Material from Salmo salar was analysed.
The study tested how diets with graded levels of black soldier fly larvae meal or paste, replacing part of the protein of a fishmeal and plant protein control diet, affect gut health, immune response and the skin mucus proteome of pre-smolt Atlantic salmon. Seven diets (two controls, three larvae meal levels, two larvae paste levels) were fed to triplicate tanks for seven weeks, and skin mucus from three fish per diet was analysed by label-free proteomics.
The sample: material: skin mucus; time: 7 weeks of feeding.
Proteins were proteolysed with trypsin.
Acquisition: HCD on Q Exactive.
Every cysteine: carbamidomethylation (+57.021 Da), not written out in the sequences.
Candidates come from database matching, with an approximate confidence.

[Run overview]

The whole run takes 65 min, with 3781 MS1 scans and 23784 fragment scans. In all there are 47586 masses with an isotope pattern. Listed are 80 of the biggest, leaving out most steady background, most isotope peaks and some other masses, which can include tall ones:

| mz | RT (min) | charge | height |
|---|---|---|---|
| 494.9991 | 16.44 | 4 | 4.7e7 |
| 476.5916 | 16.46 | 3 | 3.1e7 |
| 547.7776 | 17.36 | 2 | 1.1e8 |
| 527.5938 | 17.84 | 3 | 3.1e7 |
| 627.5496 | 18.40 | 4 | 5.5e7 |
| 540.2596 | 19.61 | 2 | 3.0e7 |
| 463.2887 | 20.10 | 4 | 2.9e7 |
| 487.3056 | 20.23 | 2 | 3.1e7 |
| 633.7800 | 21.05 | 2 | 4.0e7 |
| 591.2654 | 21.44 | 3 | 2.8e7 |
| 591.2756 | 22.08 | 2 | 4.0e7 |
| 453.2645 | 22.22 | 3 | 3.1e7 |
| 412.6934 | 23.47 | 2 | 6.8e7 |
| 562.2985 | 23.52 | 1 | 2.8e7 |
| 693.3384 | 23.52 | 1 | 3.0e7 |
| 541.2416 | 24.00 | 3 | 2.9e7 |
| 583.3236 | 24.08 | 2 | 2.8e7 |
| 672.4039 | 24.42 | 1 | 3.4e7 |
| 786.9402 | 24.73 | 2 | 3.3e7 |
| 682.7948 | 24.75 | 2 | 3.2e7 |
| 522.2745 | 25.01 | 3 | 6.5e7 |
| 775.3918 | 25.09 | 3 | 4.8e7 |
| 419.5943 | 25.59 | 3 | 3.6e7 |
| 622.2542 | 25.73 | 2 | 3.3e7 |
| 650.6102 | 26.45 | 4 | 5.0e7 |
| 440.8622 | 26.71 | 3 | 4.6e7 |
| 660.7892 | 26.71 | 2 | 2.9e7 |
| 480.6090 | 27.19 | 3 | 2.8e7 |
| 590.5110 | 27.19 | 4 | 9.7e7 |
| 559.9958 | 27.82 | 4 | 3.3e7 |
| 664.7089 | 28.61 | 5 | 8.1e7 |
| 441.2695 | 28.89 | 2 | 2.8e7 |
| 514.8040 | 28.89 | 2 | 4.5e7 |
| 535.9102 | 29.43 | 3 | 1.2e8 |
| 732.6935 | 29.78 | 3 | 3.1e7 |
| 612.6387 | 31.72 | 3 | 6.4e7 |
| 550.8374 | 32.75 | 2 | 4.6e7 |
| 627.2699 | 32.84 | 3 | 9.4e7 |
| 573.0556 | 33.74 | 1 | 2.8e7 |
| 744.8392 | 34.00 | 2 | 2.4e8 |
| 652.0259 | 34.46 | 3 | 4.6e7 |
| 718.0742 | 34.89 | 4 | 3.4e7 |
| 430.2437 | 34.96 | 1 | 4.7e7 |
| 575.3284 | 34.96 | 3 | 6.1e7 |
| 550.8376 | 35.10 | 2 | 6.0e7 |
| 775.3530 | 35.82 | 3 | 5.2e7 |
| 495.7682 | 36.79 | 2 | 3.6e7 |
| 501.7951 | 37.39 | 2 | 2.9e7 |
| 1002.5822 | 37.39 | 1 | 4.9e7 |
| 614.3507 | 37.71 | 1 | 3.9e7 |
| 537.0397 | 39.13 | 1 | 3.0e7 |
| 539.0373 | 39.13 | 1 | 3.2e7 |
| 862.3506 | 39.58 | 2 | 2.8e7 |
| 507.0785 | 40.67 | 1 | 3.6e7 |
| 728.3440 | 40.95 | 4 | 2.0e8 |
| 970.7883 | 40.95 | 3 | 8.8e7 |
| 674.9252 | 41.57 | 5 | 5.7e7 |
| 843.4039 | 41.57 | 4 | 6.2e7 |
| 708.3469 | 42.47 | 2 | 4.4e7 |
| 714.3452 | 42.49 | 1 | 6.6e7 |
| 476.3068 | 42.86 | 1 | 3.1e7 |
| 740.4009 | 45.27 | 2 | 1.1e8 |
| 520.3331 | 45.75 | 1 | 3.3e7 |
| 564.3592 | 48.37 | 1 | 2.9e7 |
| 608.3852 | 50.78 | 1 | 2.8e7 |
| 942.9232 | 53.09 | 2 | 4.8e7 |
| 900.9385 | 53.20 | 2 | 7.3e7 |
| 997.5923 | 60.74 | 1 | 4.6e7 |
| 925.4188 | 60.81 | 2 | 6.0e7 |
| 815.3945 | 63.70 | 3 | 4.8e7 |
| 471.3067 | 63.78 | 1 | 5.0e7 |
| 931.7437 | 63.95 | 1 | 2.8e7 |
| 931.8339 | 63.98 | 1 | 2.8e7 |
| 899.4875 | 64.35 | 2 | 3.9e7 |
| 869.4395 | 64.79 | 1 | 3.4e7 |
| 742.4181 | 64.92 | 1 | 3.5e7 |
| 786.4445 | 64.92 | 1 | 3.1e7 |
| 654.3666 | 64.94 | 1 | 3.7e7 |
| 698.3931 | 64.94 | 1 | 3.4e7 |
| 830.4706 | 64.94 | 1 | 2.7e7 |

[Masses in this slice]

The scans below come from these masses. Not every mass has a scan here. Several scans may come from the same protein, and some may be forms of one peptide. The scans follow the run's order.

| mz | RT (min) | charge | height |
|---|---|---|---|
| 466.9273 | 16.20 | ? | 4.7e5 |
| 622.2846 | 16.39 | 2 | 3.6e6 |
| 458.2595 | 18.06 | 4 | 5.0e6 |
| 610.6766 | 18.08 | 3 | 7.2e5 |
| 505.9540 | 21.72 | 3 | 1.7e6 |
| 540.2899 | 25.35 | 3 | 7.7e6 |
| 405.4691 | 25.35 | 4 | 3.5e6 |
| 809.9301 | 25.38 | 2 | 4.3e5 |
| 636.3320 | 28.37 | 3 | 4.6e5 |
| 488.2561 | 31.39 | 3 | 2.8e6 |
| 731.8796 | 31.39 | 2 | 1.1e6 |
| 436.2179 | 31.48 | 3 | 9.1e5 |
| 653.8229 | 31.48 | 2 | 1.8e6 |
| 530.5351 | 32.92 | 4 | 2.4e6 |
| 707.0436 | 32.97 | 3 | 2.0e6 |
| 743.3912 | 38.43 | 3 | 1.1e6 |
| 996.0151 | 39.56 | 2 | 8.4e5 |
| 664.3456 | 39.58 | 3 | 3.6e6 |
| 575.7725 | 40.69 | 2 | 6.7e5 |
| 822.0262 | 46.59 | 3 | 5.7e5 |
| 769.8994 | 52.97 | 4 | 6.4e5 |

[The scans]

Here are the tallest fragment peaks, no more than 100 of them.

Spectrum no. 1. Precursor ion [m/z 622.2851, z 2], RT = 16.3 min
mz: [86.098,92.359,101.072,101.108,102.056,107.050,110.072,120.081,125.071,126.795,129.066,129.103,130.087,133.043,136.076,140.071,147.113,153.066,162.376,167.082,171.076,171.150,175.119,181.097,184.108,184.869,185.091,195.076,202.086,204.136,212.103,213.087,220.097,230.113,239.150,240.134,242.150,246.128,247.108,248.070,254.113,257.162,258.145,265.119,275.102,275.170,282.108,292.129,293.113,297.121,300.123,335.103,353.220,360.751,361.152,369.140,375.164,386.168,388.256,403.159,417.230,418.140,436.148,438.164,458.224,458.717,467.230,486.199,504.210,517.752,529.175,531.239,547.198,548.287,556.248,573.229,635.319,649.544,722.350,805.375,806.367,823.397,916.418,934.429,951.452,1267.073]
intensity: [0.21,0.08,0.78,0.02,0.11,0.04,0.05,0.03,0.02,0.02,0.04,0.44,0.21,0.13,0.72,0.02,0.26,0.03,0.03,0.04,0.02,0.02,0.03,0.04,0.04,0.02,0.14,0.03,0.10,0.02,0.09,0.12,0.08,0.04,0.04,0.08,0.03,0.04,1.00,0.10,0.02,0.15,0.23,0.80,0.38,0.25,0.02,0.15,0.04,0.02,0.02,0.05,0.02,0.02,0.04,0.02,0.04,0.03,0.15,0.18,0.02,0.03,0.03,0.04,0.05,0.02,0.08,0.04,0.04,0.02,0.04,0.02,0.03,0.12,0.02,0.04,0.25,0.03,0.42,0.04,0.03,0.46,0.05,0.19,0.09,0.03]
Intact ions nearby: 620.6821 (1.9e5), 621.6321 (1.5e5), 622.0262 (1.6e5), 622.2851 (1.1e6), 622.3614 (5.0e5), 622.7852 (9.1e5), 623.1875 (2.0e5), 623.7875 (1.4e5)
Peak annotations: [(147.11, "y_1"), (275.17, "y_2"), (388.26, "y_3"), (548.29, "y_4"), (635.32, "y_5"), (722.35, "y_6"), (823.40, "y_7"), (951.45, "y_8"), (293.11, "b_2"), (129.10, "y_1-H2O"), (130.09, "y_1-NH3"), (257.16, "y_2-H2O"), (258.15, "y_2-NH3"), (806.37, "y_7-NH3"), (934.43, "y_8-NH3"), (467.23, "y_8-H2O(2+)"), (275.10, "b_2-H2O"), (403.16, "b_3-H2O"), (504.21, "b_4-H2O"), (102.06, "a_1"), (265.12, "a_2"), (212.10, "int. QT-H2O"), (230.11, "int. QT"), (242.15, "int. LQ"), (248.07, "int. SC"), (292.13, "int. YQ"), (335.10, "int. SSC"), (361.15, "int. SCL"), (436.15, "int. TSSC"), (86.10, "L/I immonium"), (101.07, "Q immonium"), (101.11, "K immonium"), (133.04, "C(cam) immonium"), (136.08, "Y immonium")]
Possible peptides: {"EYQTSSCLQK": "99%"}

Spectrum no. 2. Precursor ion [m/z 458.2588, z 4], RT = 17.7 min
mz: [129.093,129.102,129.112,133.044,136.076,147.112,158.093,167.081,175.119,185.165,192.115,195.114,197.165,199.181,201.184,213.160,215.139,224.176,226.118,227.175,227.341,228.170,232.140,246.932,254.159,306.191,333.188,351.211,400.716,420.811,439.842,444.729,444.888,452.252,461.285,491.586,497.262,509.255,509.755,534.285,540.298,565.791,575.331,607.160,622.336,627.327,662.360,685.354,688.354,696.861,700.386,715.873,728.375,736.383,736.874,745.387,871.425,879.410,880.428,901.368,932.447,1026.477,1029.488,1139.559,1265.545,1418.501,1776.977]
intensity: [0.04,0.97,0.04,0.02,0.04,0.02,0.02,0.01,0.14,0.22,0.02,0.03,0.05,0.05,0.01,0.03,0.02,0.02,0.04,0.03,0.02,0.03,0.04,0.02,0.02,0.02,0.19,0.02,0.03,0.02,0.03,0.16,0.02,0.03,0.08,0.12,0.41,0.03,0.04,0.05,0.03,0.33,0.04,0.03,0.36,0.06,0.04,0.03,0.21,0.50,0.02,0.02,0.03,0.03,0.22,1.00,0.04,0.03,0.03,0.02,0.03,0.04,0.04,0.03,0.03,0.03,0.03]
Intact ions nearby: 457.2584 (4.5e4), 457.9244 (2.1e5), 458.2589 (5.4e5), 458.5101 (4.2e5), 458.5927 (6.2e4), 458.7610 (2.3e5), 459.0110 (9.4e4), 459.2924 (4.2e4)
Peak annotations: [(175.12, "y_1"), (232.14, "y_2"), (333.19, "y_3"), (461.29, "y_4"), (575.33, "y_5"), (662.36, "y_6"), (879.41, "y_8"), (1026.48, "y_9"), (1139.56, "y_10"), (696.86, "y_12(2+)"), (745.39, "y_13(2+)"), (497.26, "y_13(3+)"), (213.16, "b_2"), (158.09, "y_1-NH3"), (688.35, "y_12-NH3(2+)"), (736.38, "y_13-H2O(2+)"), (736.87, "y_13-NH3(2+)"), (185.17, "a_2"), (195.11, "int. PP"), (228.17, "int. VK"), (254.16, "int. PR"), (351.21, "int. PPR"), (129.11, "R immonium"), (133.04, "C(cam) immonium")]
Possible peptides: {"IVKPPRLFGCSNKTGR": "99%"}

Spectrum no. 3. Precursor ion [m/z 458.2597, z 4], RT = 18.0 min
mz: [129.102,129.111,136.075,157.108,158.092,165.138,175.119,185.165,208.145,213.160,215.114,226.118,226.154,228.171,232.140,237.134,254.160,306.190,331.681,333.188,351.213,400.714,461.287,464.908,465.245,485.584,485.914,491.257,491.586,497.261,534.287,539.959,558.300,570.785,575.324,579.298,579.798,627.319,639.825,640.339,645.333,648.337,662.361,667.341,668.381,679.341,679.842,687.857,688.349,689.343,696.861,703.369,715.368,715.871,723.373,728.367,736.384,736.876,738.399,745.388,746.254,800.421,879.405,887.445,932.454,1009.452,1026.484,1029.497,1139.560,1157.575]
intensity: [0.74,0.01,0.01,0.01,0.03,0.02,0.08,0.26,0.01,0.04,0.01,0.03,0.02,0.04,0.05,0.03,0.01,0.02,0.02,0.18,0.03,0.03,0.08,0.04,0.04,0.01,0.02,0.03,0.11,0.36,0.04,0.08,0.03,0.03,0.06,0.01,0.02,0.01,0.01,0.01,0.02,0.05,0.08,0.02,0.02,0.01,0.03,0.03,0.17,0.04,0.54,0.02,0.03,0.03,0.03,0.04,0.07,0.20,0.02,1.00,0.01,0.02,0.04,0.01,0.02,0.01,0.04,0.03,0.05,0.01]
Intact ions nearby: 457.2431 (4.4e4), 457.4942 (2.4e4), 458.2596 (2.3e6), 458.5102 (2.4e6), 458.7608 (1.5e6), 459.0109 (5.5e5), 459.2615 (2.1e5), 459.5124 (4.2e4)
The same precursor as scan 2 and at about the same time. The peaks in common include that scan's y_5, y_6, y_8, y_9, y_10, y_12(2+), y_13(2+) and y_13(3+).
Peak annotations: [(175.12, "y_1"), (232.14, "y_2"), (333.19, "y_3"), (461.29, "y_4"), (575.32, "y_5"), (662.36, "y_6"), (331.68, "y_6(2+)"), (879.41, "y_8"), (1026.48, "y_9"), (1139.56, "y_10"), (648.34, "y_11(2+)"), (696.86, "y_12(2+)"), (464.91, "y_12(3+)"), (745.39, "y_13(2+)"), (497.26, "y_13(3+)"), (539.96, "y_14(3+)"), (213.16, "b_2"), (157.11, "y_1-H2O"), (158.09, "y_1-NH3"), (215.11, "y_2-NH3"), (558.30, "y_5-NH3"), (645.33, "y_6-NH3"), (1009.45, "y_9-NH3"), (639.83, "y_11-NH3(2+)"), (687.86, "y_12-H2O(2+)"), (688.35, "y_12-NH3(2+)"), (736.38, "y_13-H2O(2+)"), (736.88, "y_13-NH3(2+)"), (800.42, "y_14-H2O(2+)"), (185.17, "a_2"), (226.15, "int. KP"), (228.17, "int. VK"), (254.16, "int. PR"), (351.21, "int. PPR"), (465.25, "y_12(3+) iso1")]
Possible peptides: {"IVKPPRLFGCSNKTGR": "99%"}

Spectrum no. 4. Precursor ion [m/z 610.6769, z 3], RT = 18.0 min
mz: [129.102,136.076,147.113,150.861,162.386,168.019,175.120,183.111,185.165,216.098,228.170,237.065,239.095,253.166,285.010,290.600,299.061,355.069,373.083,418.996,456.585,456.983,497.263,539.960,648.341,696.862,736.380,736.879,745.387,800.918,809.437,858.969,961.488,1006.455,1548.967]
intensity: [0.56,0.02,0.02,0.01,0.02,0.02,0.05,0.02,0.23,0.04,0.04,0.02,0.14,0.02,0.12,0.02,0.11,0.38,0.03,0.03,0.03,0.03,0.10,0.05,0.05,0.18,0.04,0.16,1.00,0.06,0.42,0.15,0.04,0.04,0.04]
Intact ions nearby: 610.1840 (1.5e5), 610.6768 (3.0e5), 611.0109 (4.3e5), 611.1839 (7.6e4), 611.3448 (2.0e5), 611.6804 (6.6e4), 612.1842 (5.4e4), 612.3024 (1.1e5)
Same neutral mass as scan 3, at another charge and at about the same time. Recurring here: that scan's y_1, y_11(2+), y_12(2+), y_13(2+), y_13(3+) and y_14(3+).
Peak annotations: [(175.12, "y_1"), (648.34, "y_11(2+)"), (696.86, "y_12(2+)"), (745.39, "y_13(2+)"), (497.26, "y_13(3+)"), (809.44, "y_14(2+)"), (539.96, "y_14(3+)"), (858.97, "y_15(2+)"), (736.38, "y_13-H2O(2+)"), (736.88, "y_13-NH3(2+)"), (800.92, "y_14-NH3(2+)"), (185.17, "a_2"), (228.17, "int. VK")]
Possible peptides: {"IVKPPRLFGCSNKTGR": "90%"}

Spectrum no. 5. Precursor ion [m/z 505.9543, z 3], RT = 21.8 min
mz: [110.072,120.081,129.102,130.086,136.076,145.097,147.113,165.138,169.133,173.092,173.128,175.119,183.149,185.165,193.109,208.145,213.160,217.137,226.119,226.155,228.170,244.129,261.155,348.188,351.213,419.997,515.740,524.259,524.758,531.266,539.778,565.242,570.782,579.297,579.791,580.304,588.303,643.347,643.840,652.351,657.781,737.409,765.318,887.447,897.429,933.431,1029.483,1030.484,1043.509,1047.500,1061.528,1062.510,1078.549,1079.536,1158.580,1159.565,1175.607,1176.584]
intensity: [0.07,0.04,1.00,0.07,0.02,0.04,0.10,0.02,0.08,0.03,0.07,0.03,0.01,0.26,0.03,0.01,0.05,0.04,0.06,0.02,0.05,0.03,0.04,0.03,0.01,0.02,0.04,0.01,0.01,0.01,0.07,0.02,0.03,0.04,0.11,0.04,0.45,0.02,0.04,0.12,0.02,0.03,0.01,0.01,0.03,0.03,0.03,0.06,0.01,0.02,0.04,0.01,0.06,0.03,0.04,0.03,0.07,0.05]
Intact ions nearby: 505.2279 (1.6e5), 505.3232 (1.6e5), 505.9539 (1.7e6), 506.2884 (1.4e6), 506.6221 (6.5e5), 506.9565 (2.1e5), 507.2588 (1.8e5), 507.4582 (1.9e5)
Against scan 2, the neutral mass is about 314.17 Da lighter. The peaks in common include that scan's b_2. Moved by the same mass, divided by the ion's charge: scan 2's y_6 to 348.19 (y_3 here), y_8 to 565.24 (y_5 here), y_12(2+) to 539.78 (y_9(2+) here), y_13(2+) to 588.30 (y_10(2+) here).
Peak annotations: [(147.11, "y_1"), (261.16, "y_2"), (348.19, "y_3"), (565.24, "y_5"), (1078.55, "y_9"), (539.78, "y_9(2+)"), (1175.61, "y_10"), (588.30, "y_10(2+)"), (652.35, "y_11(2+)"), (213.16, "b_2"), (129.10, "y_1-H2O"), (130.09, "y_1-NH3"), (244.13, "y_2-NH3"), (1061.53, "y_9-NH3"), (531.27, "y_9-NH3(2+)"), (1158.58, "y_10-NH3"), (579.30, "y_10-H2O(2+)"), (579.79, "y_10-NH3(2+)"), (643.35, "y_11-H2O(2+)"), (643.84, "y_11-NH3(2+)"), (185.17, "a_2"), (226.16, "int. KP"), (228.17, "int. VK"), (351.21, "int. PPR"), (120.08, "F immonium")]
Possible peptides: {"IVKPPRLFGCSNK": "99%"}

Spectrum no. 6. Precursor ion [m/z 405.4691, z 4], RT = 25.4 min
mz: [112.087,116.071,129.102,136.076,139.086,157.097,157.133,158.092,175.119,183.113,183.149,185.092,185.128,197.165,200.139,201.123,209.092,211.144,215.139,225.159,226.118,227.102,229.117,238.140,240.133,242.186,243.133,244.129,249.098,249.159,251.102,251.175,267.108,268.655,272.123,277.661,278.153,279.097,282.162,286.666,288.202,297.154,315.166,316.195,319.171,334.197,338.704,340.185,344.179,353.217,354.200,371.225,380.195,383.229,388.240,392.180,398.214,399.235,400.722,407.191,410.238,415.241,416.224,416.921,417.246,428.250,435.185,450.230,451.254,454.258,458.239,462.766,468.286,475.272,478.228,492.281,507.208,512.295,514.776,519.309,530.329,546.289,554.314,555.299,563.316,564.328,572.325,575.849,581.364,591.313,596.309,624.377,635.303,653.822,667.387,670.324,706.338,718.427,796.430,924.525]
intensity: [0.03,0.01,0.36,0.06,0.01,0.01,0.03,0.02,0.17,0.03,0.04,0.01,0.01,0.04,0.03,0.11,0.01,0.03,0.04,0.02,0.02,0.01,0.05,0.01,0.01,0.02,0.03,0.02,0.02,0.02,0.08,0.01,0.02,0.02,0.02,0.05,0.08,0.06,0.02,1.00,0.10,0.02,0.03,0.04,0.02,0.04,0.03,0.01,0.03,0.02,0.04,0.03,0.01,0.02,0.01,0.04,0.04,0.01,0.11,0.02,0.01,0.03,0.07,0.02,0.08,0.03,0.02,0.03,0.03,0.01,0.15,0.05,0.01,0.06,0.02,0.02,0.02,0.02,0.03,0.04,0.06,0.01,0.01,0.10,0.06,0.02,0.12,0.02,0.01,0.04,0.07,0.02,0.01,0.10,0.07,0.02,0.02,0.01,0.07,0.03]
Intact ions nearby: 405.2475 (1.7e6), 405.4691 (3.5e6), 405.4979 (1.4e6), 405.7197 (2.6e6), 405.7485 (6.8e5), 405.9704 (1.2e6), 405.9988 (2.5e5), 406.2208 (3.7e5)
Peak annotations: [(175.12, "y_1"), (388.24, "y_3"), (475.27, "y_4"), (238.14, "y_4(2+)"), (572.33, "y_5"), (286.67, "y_5(2+)"), (344.18, "y_6(2+)"), (400.72, "y_7(2+)"), (458.24, "y_8(2+)"), (514.78, "y_9(2+)"), (596.31, "y_10(2+)"), (653.82, "y_11(2+)"), (185.13, "b_2"), (428.25, "b_4"), (591.31, "b_5"), (158.09, "y_1-NH3"), (554.31, "y_5-H2O"), (555.30, "y_5-NH3"), (277.66, "y_5-H2O(2+)"), (278.15, "y_5-NH3(2+)"), (670.32, "y_6-NH3"), (410.24, "b_4-H2O"), (157.13, "a_2"), (563.32, "a_5"), (157.10, "int. PS-CO"), (185.09, "int. PS"), (200.14, "int. AK"), (201.12, "int. LD-CO"), (229.12, "int. LD"), (244.13, "int. KD"), (251.10, "int. DY-CO"), (279.10, "int. DY"), (315.17, "int. AKD"), (392.18, "int. DYL"), (398.21, "int. PSGR"), (407.19, "int. KDY"), (478.23, "int. AKDY"), (507.21, "int. DYLD"), (112.09, "R-NH3 immonium"), (136.08, "Y immonium")]
Possible peptides: {"IAKDYLDLDPSGRR": "99%"}
Probably mixed in: KLEPLIKEHIELR/4 at m/z 405.25, with b_2 242.19, y_2 288.20, y_3 417.25, y_4 530.33, b_5 581.36, y_5 667.39, y_6 796.43, y_7 924.53

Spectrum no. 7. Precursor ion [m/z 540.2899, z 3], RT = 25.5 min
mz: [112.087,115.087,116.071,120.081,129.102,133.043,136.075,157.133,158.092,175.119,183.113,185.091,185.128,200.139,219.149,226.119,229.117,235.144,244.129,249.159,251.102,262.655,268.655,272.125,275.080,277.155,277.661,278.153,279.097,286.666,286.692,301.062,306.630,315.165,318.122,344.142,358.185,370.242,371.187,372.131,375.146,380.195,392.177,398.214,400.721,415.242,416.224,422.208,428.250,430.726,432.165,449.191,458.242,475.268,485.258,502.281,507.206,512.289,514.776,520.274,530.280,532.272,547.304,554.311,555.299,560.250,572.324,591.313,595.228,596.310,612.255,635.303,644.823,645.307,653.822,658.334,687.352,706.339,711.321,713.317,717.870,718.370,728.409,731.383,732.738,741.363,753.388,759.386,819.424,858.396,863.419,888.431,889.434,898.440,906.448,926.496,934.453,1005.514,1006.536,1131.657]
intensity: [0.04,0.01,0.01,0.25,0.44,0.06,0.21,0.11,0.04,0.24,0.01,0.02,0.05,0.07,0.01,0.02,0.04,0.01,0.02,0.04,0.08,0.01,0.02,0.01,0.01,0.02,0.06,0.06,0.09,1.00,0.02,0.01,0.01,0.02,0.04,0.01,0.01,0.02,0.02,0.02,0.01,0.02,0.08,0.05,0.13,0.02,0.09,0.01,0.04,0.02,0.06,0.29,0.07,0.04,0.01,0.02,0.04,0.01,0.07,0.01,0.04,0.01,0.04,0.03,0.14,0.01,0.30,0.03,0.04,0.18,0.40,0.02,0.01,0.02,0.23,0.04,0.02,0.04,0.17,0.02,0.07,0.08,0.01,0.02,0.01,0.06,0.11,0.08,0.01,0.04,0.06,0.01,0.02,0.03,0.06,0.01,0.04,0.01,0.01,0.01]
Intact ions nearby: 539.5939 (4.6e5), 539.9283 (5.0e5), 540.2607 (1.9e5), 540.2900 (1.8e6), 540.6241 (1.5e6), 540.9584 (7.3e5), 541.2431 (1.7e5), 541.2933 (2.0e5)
The same neutral mass as scan 6, at another charge and at about the same time. Shared peaks include scan 6's y_1, y_4, y_5, y_5(2+), y_7(2+), y_9(2+), y_10(2+) and y_11(2+).
Peak annotations: [(175.12, "y_1"), (475.27, "y_4"), (572.32, "y_5"), (286.67, "y_5(2+)"), (687.35, "y_6"), (400.72, "y_7(2+)"), (514.78, "y_9(2+)"), (596.31, "y_10(2+)"), (653.82, "y_11(2+)"), (717.87, "y_12(2+)"), (753.39, "y_13(2+)"), (185.13, "b_2"), (428.25, "b_4"), (591.31, "b_5"), (819.42, "b_7"), (644.82, "b_12(2+)"), (158.09, "y_1-NH3"), (554.31, "y_5-H2O"), (555.30, "y_5-NH3"), (277.66, "y_5-H2O(2+)"), (278.15, "y_5-NH3(2+)"), (898.44, "y_8-NH3"), (645.31, "y_11-NH3(2+)"), (157.13, "a_2"), (185.09, "int. PS"), (200.14, "int. AK"), (229.12, "int. LD"), (244.13, "int. KD"), (249.16, "int. YL-CO"), (251.10, "int. DY-CO"), (277.16, "int. YL"), (279.10, "int. DY"), (315.17, "int. AKD"), (344.14, "int. DLD"), (398.21, "int. PSGR"), (507.21, "int. DYLD"), (520.27, "int. KDYL"), (112.09, "R-NH3 immonium"), (136.08, "Y immonium"), (718.37, "y_12(2+) iso1")]
Possible peptides: {"IAKDYLDLDPSGRR": "99%"}

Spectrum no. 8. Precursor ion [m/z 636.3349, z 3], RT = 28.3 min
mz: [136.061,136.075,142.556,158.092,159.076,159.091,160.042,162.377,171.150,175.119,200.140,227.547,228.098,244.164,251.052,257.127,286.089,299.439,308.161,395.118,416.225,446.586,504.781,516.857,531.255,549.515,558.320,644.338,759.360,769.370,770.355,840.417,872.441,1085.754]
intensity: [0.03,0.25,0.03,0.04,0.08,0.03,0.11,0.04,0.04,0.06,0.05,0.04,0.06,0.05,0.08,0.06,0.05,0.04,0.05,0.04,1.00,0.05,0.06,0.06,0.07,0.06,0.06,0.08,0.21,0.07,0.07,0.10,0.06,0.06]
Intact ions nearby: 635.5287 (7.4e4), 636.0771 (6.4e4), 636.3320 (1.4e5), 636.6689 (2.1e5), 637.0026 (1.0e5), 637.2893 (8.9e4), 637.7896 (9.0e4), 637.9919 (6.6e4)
Peak annotations: [(175.12, "y_1"), (416.23, "y_4"), (531.26, "y_5"), (644.34, "y_6"), (759.36, "y_7"), (872.44, "y_8"), (159.08, "b_2"), (558.32, "b_6"), (158.09, "y_1-NH3"), (257.13, "y_5-H2O(2+)"), (228.10, "b_3-H2O"), (200.14, "int. AK"), (136.08, "Y immonium")]
Possible peptides: {"TGSAKIAKDYLDLDPSGR": "90%"}

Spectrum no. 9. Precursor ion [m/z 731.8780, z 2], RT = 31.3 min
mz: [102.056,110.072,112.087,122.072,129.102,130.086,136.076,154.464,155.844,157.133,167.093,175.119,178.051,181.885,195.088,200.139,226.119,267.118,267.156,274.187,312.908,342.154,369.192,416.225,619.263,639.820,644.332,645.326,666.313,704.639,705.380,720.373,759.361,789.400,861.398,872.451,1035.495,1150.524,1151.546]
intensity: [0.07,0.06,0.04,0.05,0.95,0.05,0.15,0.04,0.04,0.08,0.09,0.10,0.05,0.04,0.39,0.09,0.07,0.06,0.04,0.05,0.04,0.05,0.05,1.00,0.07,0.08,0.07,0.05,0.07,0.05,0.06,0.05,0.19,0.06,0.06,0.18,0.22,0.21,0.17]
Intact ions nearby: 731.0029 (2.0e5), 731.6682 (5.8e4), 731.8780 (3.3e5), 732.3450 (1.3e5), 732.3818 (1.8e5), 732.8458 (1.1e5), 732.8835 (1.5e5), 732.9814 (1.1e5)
Relative to scan 7, this peptide measures about 156.11 Da lighter. Recurring here: scan 7's y_1. Shifted by that mass, divided by the ion's charge: scan 7's y_5 to 416.23 (y_4 here), y_12(2+) to 639.82 (y_11(2+) here).
Peak annotations: [(175.12, "y_1"), (416.23, "y_4"), (644.33, "y_6"), (759.36, "y_7"), (872.45, "y_8"), (1035.50, "y_9"), (1150.52, "y_10"), (639.82, "y_11(2+)"), (157.13, "a_2"), (200.14, "int. AK"), (112.09, "R-NH3 immonium"), (136.08, "Y immonium")]
Possible peptides: {"IAKDYLDLDPSGR": "99%"}

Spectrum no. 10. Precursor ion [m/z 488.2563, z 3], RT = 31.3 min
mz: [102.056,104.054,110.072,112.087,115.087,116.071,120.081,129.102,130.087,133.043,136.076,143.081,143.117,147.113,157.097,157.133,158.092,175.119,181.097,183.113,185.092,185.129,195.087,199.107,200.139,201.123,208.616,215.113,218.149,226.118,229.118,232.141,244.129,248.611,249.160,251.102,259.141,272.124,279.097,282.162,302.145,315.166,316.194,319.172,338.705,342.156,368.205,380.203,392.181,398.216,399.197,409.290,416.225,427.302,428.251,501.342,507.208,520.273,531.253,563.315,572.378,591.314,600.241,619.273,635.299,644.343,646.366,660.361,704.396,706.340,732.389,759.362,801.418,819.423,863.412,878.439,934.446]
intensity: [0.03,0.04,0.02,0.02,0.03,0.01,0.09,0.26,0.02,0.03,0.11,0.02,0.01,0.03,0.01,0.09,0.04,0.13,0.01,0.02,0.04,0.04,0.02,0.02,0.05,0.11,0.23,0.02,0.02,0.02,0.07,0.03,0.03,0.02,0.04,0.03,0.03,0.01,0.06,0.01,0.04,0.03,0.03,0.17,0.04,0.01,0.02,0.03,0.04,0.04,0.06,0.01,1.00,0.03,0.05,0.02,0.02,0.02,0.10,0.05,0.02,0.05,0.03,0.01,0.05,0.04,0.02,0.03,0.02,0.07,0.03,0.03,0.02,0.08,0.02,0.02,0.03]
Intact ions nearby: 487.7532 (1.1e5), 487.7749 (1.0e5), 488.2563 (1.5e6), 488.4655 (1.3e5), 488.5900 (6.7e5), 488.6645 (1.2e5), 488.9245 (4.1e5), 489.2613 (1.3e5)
Same neutral mass as scan 9, in a different charge state and at about the same time. Recurring here: that scan's y_1, y_4 and y_7.
Peak annotations: [(175.12, "y_1"), (232.14, "y_2"), (319.17, "y_3"), (416.23, "y_4"), (208.62, "y_4(2+)"), (531.25, "y_5"), (759.36, "y_7"), (185.13, "b_2"), (428.25, "b_4"), (591.31, "b_5"), (704.40, "b_6"), (819.42, "b_7"), (158.09, "y_1-NH3"), (215.11, "y_2-NH3"), (302.15, "y_3-NH3"), (398.22, "y_4-H2O"), (399.20, "y_4-NH3"), (801.42, "b_7-H2O"), (157.13, "a_2"), (563.32, "a_5"), (157.10, "int. PS-CO"), (185.09, "int. PS"), (200.14, "int. AK"), (201.12, "int. LD-CO"), (229.12, "int. LD"), (244.13, "int. KD"), (251.10, "int. DY-CO"), (279.10, "int. DY"), (315.17, "int. AKD"), (392.18, "int. DYL"), (507.21, "int. DYLD"), (520.27, "int. KDYL"), (112.09, "R-NH3 immonium"), (136.08, "Y immonium")]
Possible peptides: {"IAKDYLDLDPSGR": "99%"}

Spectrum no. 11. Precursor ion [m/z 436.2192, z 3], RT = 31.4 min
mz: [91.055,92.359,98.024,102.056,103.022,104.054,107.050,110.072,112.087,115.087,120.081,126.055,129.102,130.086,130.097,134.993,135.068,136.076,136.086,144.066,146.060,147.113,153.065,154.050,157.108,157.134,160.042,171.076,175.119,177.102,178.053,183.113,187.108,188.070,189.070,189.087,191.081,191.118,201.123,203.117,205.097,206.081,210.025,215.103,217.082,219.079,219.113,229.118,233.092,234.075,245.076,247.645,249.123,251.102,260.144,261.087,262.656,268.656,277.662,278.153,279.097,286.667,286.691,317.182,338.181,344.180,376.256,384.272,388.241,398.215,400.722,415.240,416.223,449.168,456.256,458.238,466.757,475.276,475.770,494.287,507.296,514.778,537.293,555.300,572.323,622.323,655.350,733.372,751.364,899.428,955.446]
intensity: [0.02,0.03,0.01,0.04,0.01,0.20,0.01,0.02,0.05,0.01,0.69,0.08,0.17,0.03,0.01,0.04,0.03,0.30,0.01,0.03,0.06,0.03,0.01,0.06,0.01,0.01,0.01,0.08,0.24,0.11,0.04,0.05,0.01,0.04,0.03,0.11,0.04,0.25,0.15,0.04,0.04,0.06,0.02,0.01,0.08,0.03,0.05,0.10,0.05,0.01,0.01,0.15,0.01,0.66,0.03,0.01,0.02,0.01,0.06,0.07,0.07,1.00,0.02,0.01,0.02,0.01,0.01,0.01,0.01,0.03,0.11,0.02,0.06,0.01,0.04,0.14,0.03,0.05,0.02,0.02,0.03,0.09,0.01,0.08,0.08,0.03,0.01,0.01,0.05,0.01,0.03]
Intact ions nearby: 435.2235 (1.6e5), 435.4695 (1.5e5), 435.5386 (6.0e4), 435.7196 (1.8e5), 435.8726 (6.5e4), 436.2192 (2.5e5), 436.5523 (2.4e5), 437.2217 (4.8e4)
Against scan 6, the neutral mass is about 312.21 Da lighter. The peaks in common include that scan's y_3, y_4, y_5, y_5(2+), y_6(2+), y_7(2+), y_8(2+) and y_9(2+). Moved by the same mass: that scan's b_5 to 279.10 (b_2 here).
Peak annotations: [(175.12, "y_1"), (388.24, "y_3"), (475.28, "y_4"), (572.32, "y_5"), (286.67, "y_5(2+)"), (344.18, "y_6(2+)"), (400.72, "y_7(2+)"), (458.24, "y_8(2+)"), (514.78, "y_9(2+)"), (279.10, "b_2"), (157.11, "y_1-H2O"), (555.30, "y_5-NH3"), (277.66, "y_5-H2O(2+)"), (278.15, "y_5-NH3(2+)"), (261.09, "b_2-H2O"), (251.10, "a_2"), (201.12, "int. LD-CO"), (229.12, "int. LD"), (398.22, "int. PSGR"), (112.09, "R-NH3 immonium"), (136.08, "Y immonium")]
Possible peptides: {"DYLDLDPSGRR": "99%"}

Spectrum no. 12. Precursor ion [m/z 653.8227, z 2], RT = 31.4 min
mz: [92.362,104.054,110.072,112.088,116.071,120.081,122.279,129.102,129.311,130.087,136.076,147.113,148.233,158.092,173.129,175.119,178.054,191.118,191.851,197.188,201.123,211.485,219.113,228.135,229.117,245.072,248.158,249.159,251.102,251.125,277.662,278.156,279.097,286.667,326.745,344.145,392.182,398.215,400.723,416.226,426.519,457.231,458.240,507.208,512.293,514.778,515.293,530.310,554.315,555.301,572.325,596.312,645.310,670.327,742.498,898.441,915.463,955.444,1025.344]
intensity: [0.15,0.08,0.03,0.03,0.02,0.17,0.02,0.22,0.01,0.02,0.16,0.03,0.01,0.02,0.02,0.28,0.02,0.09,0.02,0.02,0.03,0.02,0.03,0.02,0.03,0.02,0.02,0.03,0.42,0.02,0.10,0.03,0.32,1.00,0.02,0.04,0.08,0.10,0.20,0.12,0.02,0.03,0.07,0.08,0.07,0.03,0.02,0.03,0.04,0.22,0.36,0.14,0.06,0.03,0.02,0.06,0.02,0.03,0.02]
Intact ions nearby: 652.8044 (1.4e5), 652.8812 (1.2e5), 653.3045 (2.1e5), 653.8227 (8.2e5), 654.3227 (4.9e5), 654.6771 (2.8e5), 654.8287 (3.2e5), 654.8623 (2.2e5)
Same neutral mass as scan 11, at another charge and at about the same time. Recurring here: scan 11's b_2, y_1, y_5, y_5(2+), y_7(2+), y_8(2+) and y_9(2+).
Peak annotations: [(175.12, "y_1"), (572.33, "y_5"), (286.67, "y_5(2+)"), (400.72, "y_7(2+)"), (915.46, "y_8"), (458.24, "y_8(2+)"), (514.78, "y_9(2+)"), (596.31, "y_10(2+)"), (279.10, "b_2"), (392.18, "b_3"), (507.21, "b_4"), (158.09, "y_1-NH3"), (554.32, "y_5-H2O"), (555.30, "y_5-NH3"), (277.66, "y_5-H2O(2+)"), (278.16, "y_5-NH3(2+)"), (670.33, "y_6-NH3"), (898.44, "y_8-NH3"), (251.10, "a_2"), (645.31, "precursor-NH3(2+)"), (201.12, "int. LD-CO"), (229.12, "int. LD"), (344.15, "int. DLD"), (398.22, "int. PSGR"), (457.23, "int. LDLD"), (112.09, "R-NH3 immonium"), (136.08, "Y immonium")]
Possible peptides: {"DYLDLDPSGRR": "99%"}

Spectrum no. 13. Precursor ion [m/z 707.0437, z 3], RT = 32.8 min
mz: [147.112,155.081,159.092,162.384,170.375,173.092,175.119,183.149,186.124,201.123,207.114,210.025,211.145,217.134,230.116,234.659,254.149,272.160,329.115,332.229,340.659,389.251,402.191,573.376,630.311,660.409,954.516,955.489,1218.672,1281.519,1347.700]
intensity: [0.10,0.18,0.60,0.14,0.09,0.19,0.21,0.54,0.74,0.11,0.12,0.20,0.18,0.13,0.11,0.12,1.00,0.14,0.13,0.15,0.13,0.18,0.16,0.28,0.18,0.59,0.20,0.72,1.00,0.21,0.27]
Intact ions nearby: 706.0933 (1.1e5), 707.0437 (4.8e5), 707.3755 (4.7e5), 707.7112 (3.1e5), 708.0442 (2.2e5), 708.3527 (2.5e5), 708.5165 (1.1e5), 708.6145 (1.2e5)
Peak annotations: [(147.11, "y_1"), (332.23, "y_3"), (389.25, "y_4"), (573.38, "y_6"), (660.41, "y_7"), (1218.67, "y_12"), (1347.70, "y_13"), (173.09, "b_2"), (272.16, "b_3"), (155.08, "b_2-H2O"), (254.15, "b_3-H2O"), (186.12, "int. GK"), (201.12, "int. TV"), (159.09, "W immonium")]
Possible peptides: {"ATVVSEGKEPAGFWSALGGKK": "90%"}

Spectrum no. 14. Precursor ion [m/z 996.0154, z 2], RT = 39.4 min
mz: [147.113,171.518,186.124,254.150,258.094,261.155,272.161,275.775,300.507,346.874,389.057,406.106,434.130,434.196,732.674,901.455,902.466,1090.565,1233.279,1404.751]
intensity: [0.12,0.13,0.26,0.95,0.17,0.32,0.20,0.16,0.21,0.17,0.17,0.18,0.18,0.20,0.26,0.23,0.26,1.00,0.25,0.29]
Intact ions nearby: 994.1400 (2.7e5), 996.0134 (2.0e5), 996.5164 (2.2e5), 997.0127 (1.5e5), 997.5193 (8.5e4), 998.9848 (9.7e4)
Against scan 13, this peptide measures about 128.09 Da lighter. The peaks in common include scan 13's b_3 and y_1. Moved by the same mass: scan 13's y_4 to 261.16 (y_3 here), y_12 to 1090.57 (y_11 here).
Peak annotations: [(147.11, "y_1"), (261.16, "y_3"), (1090.57, "y_11"), (272.16, "b_3"), (901.46, "b_9"), (186.12, "y_2-H2O"), (254.15, "b_3-H2O")]
Possible peptides: {"ATVVSEGKEPAGFWSALGGK": "90%"}

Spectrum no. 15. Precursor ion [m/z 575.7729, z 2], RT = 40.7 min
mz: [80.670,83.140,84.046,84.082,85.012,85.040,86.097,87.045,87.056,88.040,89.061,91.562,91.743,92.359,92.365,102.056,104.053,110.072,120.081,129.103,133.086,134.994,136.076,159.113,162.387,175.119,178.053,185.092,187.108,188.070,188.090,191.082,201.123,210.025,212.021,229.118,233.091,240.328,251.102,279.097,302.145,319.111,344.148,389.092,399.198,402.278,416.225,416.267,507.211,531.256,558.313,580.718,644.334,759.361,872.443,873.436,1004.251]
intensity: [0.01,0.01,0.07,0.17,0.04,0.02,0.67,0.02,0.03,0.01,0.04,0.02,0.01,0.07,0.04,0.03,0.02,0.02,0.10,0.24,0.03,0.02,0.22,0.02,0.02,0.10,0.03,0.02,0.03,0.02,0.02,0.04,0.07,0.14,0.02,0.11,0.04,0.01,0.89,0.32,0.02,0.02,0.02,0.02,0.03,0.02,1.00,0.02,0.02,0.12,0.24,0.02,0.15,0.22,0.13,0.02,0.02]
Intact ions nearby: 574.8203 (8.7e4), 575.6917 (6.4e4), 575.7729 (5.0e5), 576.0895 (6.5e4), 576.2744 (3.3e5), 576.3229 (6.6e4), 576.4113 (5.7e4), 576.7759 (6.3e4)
Compared with scan 12, this peptide measures about 156.10 Da lighter. Shared peaks include scan 12's b_2, b_4 and y_1. Moved by the same mass: that scan's y_5 to 416.23 (y_4 here), y_8 to 759.36 (y_7 here).
Peak annotations: [(175.12, "y_1"), (416.23, "y_4"), (531.26, "y_5"), (644.33, "y_6"), (759.36, "y_7"), (872.44, "y_8"), (279.10, "b_2"), (507.21, "b_4"), (302.15, "y_3-NH3"), (399.20, "y_4-NH3"), (88.04, "a_1"), (251.10, "a_2"), (185.09, "int. PS"), (201.12, "int. LD-CO"), (229.12, "int. LD"), (344.15, "int. DLD"), (86.10, "L/I immonium"), (136.08, "Y immonium")]
Possible peptides: {"DYLDLDPSGR": "99%"}

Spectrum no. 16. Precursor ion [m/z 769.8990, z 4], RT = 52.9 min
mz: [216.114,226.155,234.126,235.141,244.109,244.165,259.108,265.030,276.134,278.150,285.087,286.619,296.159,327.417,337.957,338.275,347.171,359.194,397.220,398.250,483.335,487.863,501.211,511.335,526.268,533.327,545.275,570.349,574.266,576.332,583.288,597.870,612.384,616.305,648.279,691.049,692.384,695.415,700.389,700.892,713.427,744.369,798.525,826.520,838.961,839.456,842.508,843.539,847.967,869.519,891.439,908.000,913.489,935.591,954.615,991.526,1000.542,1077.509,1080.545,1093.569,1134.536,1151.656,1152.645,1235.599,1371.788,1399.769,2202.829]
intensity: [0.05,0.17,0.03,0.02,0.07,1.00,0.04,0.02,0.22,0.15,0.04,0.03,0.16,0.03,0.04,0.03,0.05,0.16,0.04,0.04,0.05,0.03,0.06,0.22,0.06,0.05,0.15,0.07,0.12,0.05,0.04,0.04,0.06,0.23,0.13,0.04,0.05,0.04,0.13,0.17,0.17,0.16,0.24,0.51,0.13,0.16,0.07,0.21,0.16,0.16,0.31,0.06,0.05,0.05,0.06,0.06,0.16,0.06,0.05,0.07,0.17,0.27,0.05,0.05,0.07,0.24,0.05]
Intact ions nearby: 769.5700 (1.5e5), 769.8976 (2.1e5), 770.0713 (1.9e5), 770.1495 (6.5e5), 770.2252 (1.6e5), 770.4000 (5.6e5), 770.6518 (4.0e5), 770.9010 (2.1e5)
Peak annotations: [(244.17, "y_2"), (359.19, "y_3"), (545.28, "y_4"), (616.31, "y_5"), (744.37, "y_6"), (891.44, "y_7"), (1077.51, "y_8"), (1134.54, "y_9"), (1235.60, "y_10"), (398.25, "b_4"), (511.34, "b_5"), (612.38, "b_6"), (713.43, "b_7"), (826.52, "b_8"), (954.62, "b_9"), (570.35, "b_11(2+)"), (1399.77, "b_13"), (700.39, "b_13(2+)"), (847.97, "b_16(2+)"), (1000.54, "b_19(2+)"), (1093.57, "b_20(2+)"), (226.16, "y_2-H2O"), (695.42, "b_7-H2O"), (533.33, "b_10-NH3(2+)"), (838.96, "b_16-H2O(2+)"), (839.46, "b_16-NH3(2+)"), (991.53, "b_19-H2O(2+)"), (798.53, "a_8"), (216.11, "int. GW-CO"), (244.11, "int. GW"), (276.13, "int. FQ"), (278.15, "int. PPT-H2O"), (296.16, "int. PPT"), (347.17, "int. FQA"), (501.21, "int. QAWD"), (700.89, "b_13(2+) iso1")]
Possible peptides: {"RGIAITTIKQGMEPPTFTGWFQAWDPK": "99%"}

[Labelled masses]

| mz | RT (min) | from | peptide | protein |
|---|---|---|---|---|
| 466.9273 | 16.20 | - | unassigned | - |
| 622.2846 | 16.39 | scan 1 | EYQTSSCLQK | Gelsolin (A0A1S3PAL0) |
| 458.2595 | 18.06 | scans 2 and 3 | IVKPPRLFGCSNKTGR | Gelsolin (A0A1S3PAL0) |
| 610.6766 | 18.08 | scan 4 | IVKPPRLFGCSNKTGR | Gelsolin (A0A1S3PAL0) |
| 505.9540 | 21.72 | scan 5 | IVKPPRLFGCSNK | Gelsolin (A0A1S3PAL0) |
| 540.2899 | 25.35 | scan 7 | IAKDYLDLDPSGRR | Gelsolin (A0A1S3PAL0) |
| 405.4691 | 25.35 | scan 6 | IAKDYLDLDPSGRR | Gelsolin (A0A1S3PAL0) |
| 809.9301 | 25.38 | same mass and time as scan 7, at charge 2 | IAKDYLDLDPSGRR | Gelsolin (A0A1S3PAL0) |
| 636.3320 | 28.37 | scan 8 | TGSAKIAKDYLDLDPSGR | Gelsolin (A0A1S3PAL0) |
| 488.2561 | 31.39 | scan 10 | IAKDYLDLDPSGR | Gelsolin (A0A1S3PAL0) |
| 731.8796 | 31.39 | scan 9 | IAKDYLDLDPSGR | Gelsolin (A0A1S3PAL0) |
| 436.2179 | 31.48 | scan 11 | DYLDLDPSGRR | Gelsolin (A0A1S3PAL0) |
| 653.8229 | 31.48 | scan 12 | DYLDLDPSGRR | Gelsolin (A0A1S3PAL0) |
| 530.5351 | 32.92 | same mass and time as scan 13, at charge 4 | ATVVSEGKEPAGFWSALGGKK | Gelsolin (A0A1S3PAL0) |
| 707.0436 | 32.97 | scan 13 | ATVVSEGKEPAGFWSALGGKK | Gelsolin (A0A1S3PAL0) |
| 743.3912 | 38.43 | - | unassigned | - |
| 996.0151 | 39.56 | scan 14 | ATVVSEGKEPAGFWSALGGK | Gelsolin (A0A1S3PAL0) |
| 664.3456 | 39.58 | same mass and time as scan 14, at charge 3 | ATVVSEGKEPAGFWSALGGK | Gelsolin (A0A1S3PAL0) |
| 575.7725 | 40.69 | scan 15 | DYLDLDPSGR | Gelsolin (A0A1S3PAL0) |
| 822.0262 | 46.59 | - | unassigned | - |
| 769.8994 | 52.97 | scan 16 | RGIAITTIKQGMEPPTFTGWFQAWDPK | Gelsolin (A0A1S3PAL0) |

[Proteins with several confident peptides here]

- Scans 1, 2, 3, 4, 5, 6, 7, 8, 9, 10, 11, 12, 13, 14, 15 and 16: 11 peptides of Gelsolin (LOC106584171, A0A1S3PAL0). These scans cover residues 573-619 and 662-706 of its 720 residues.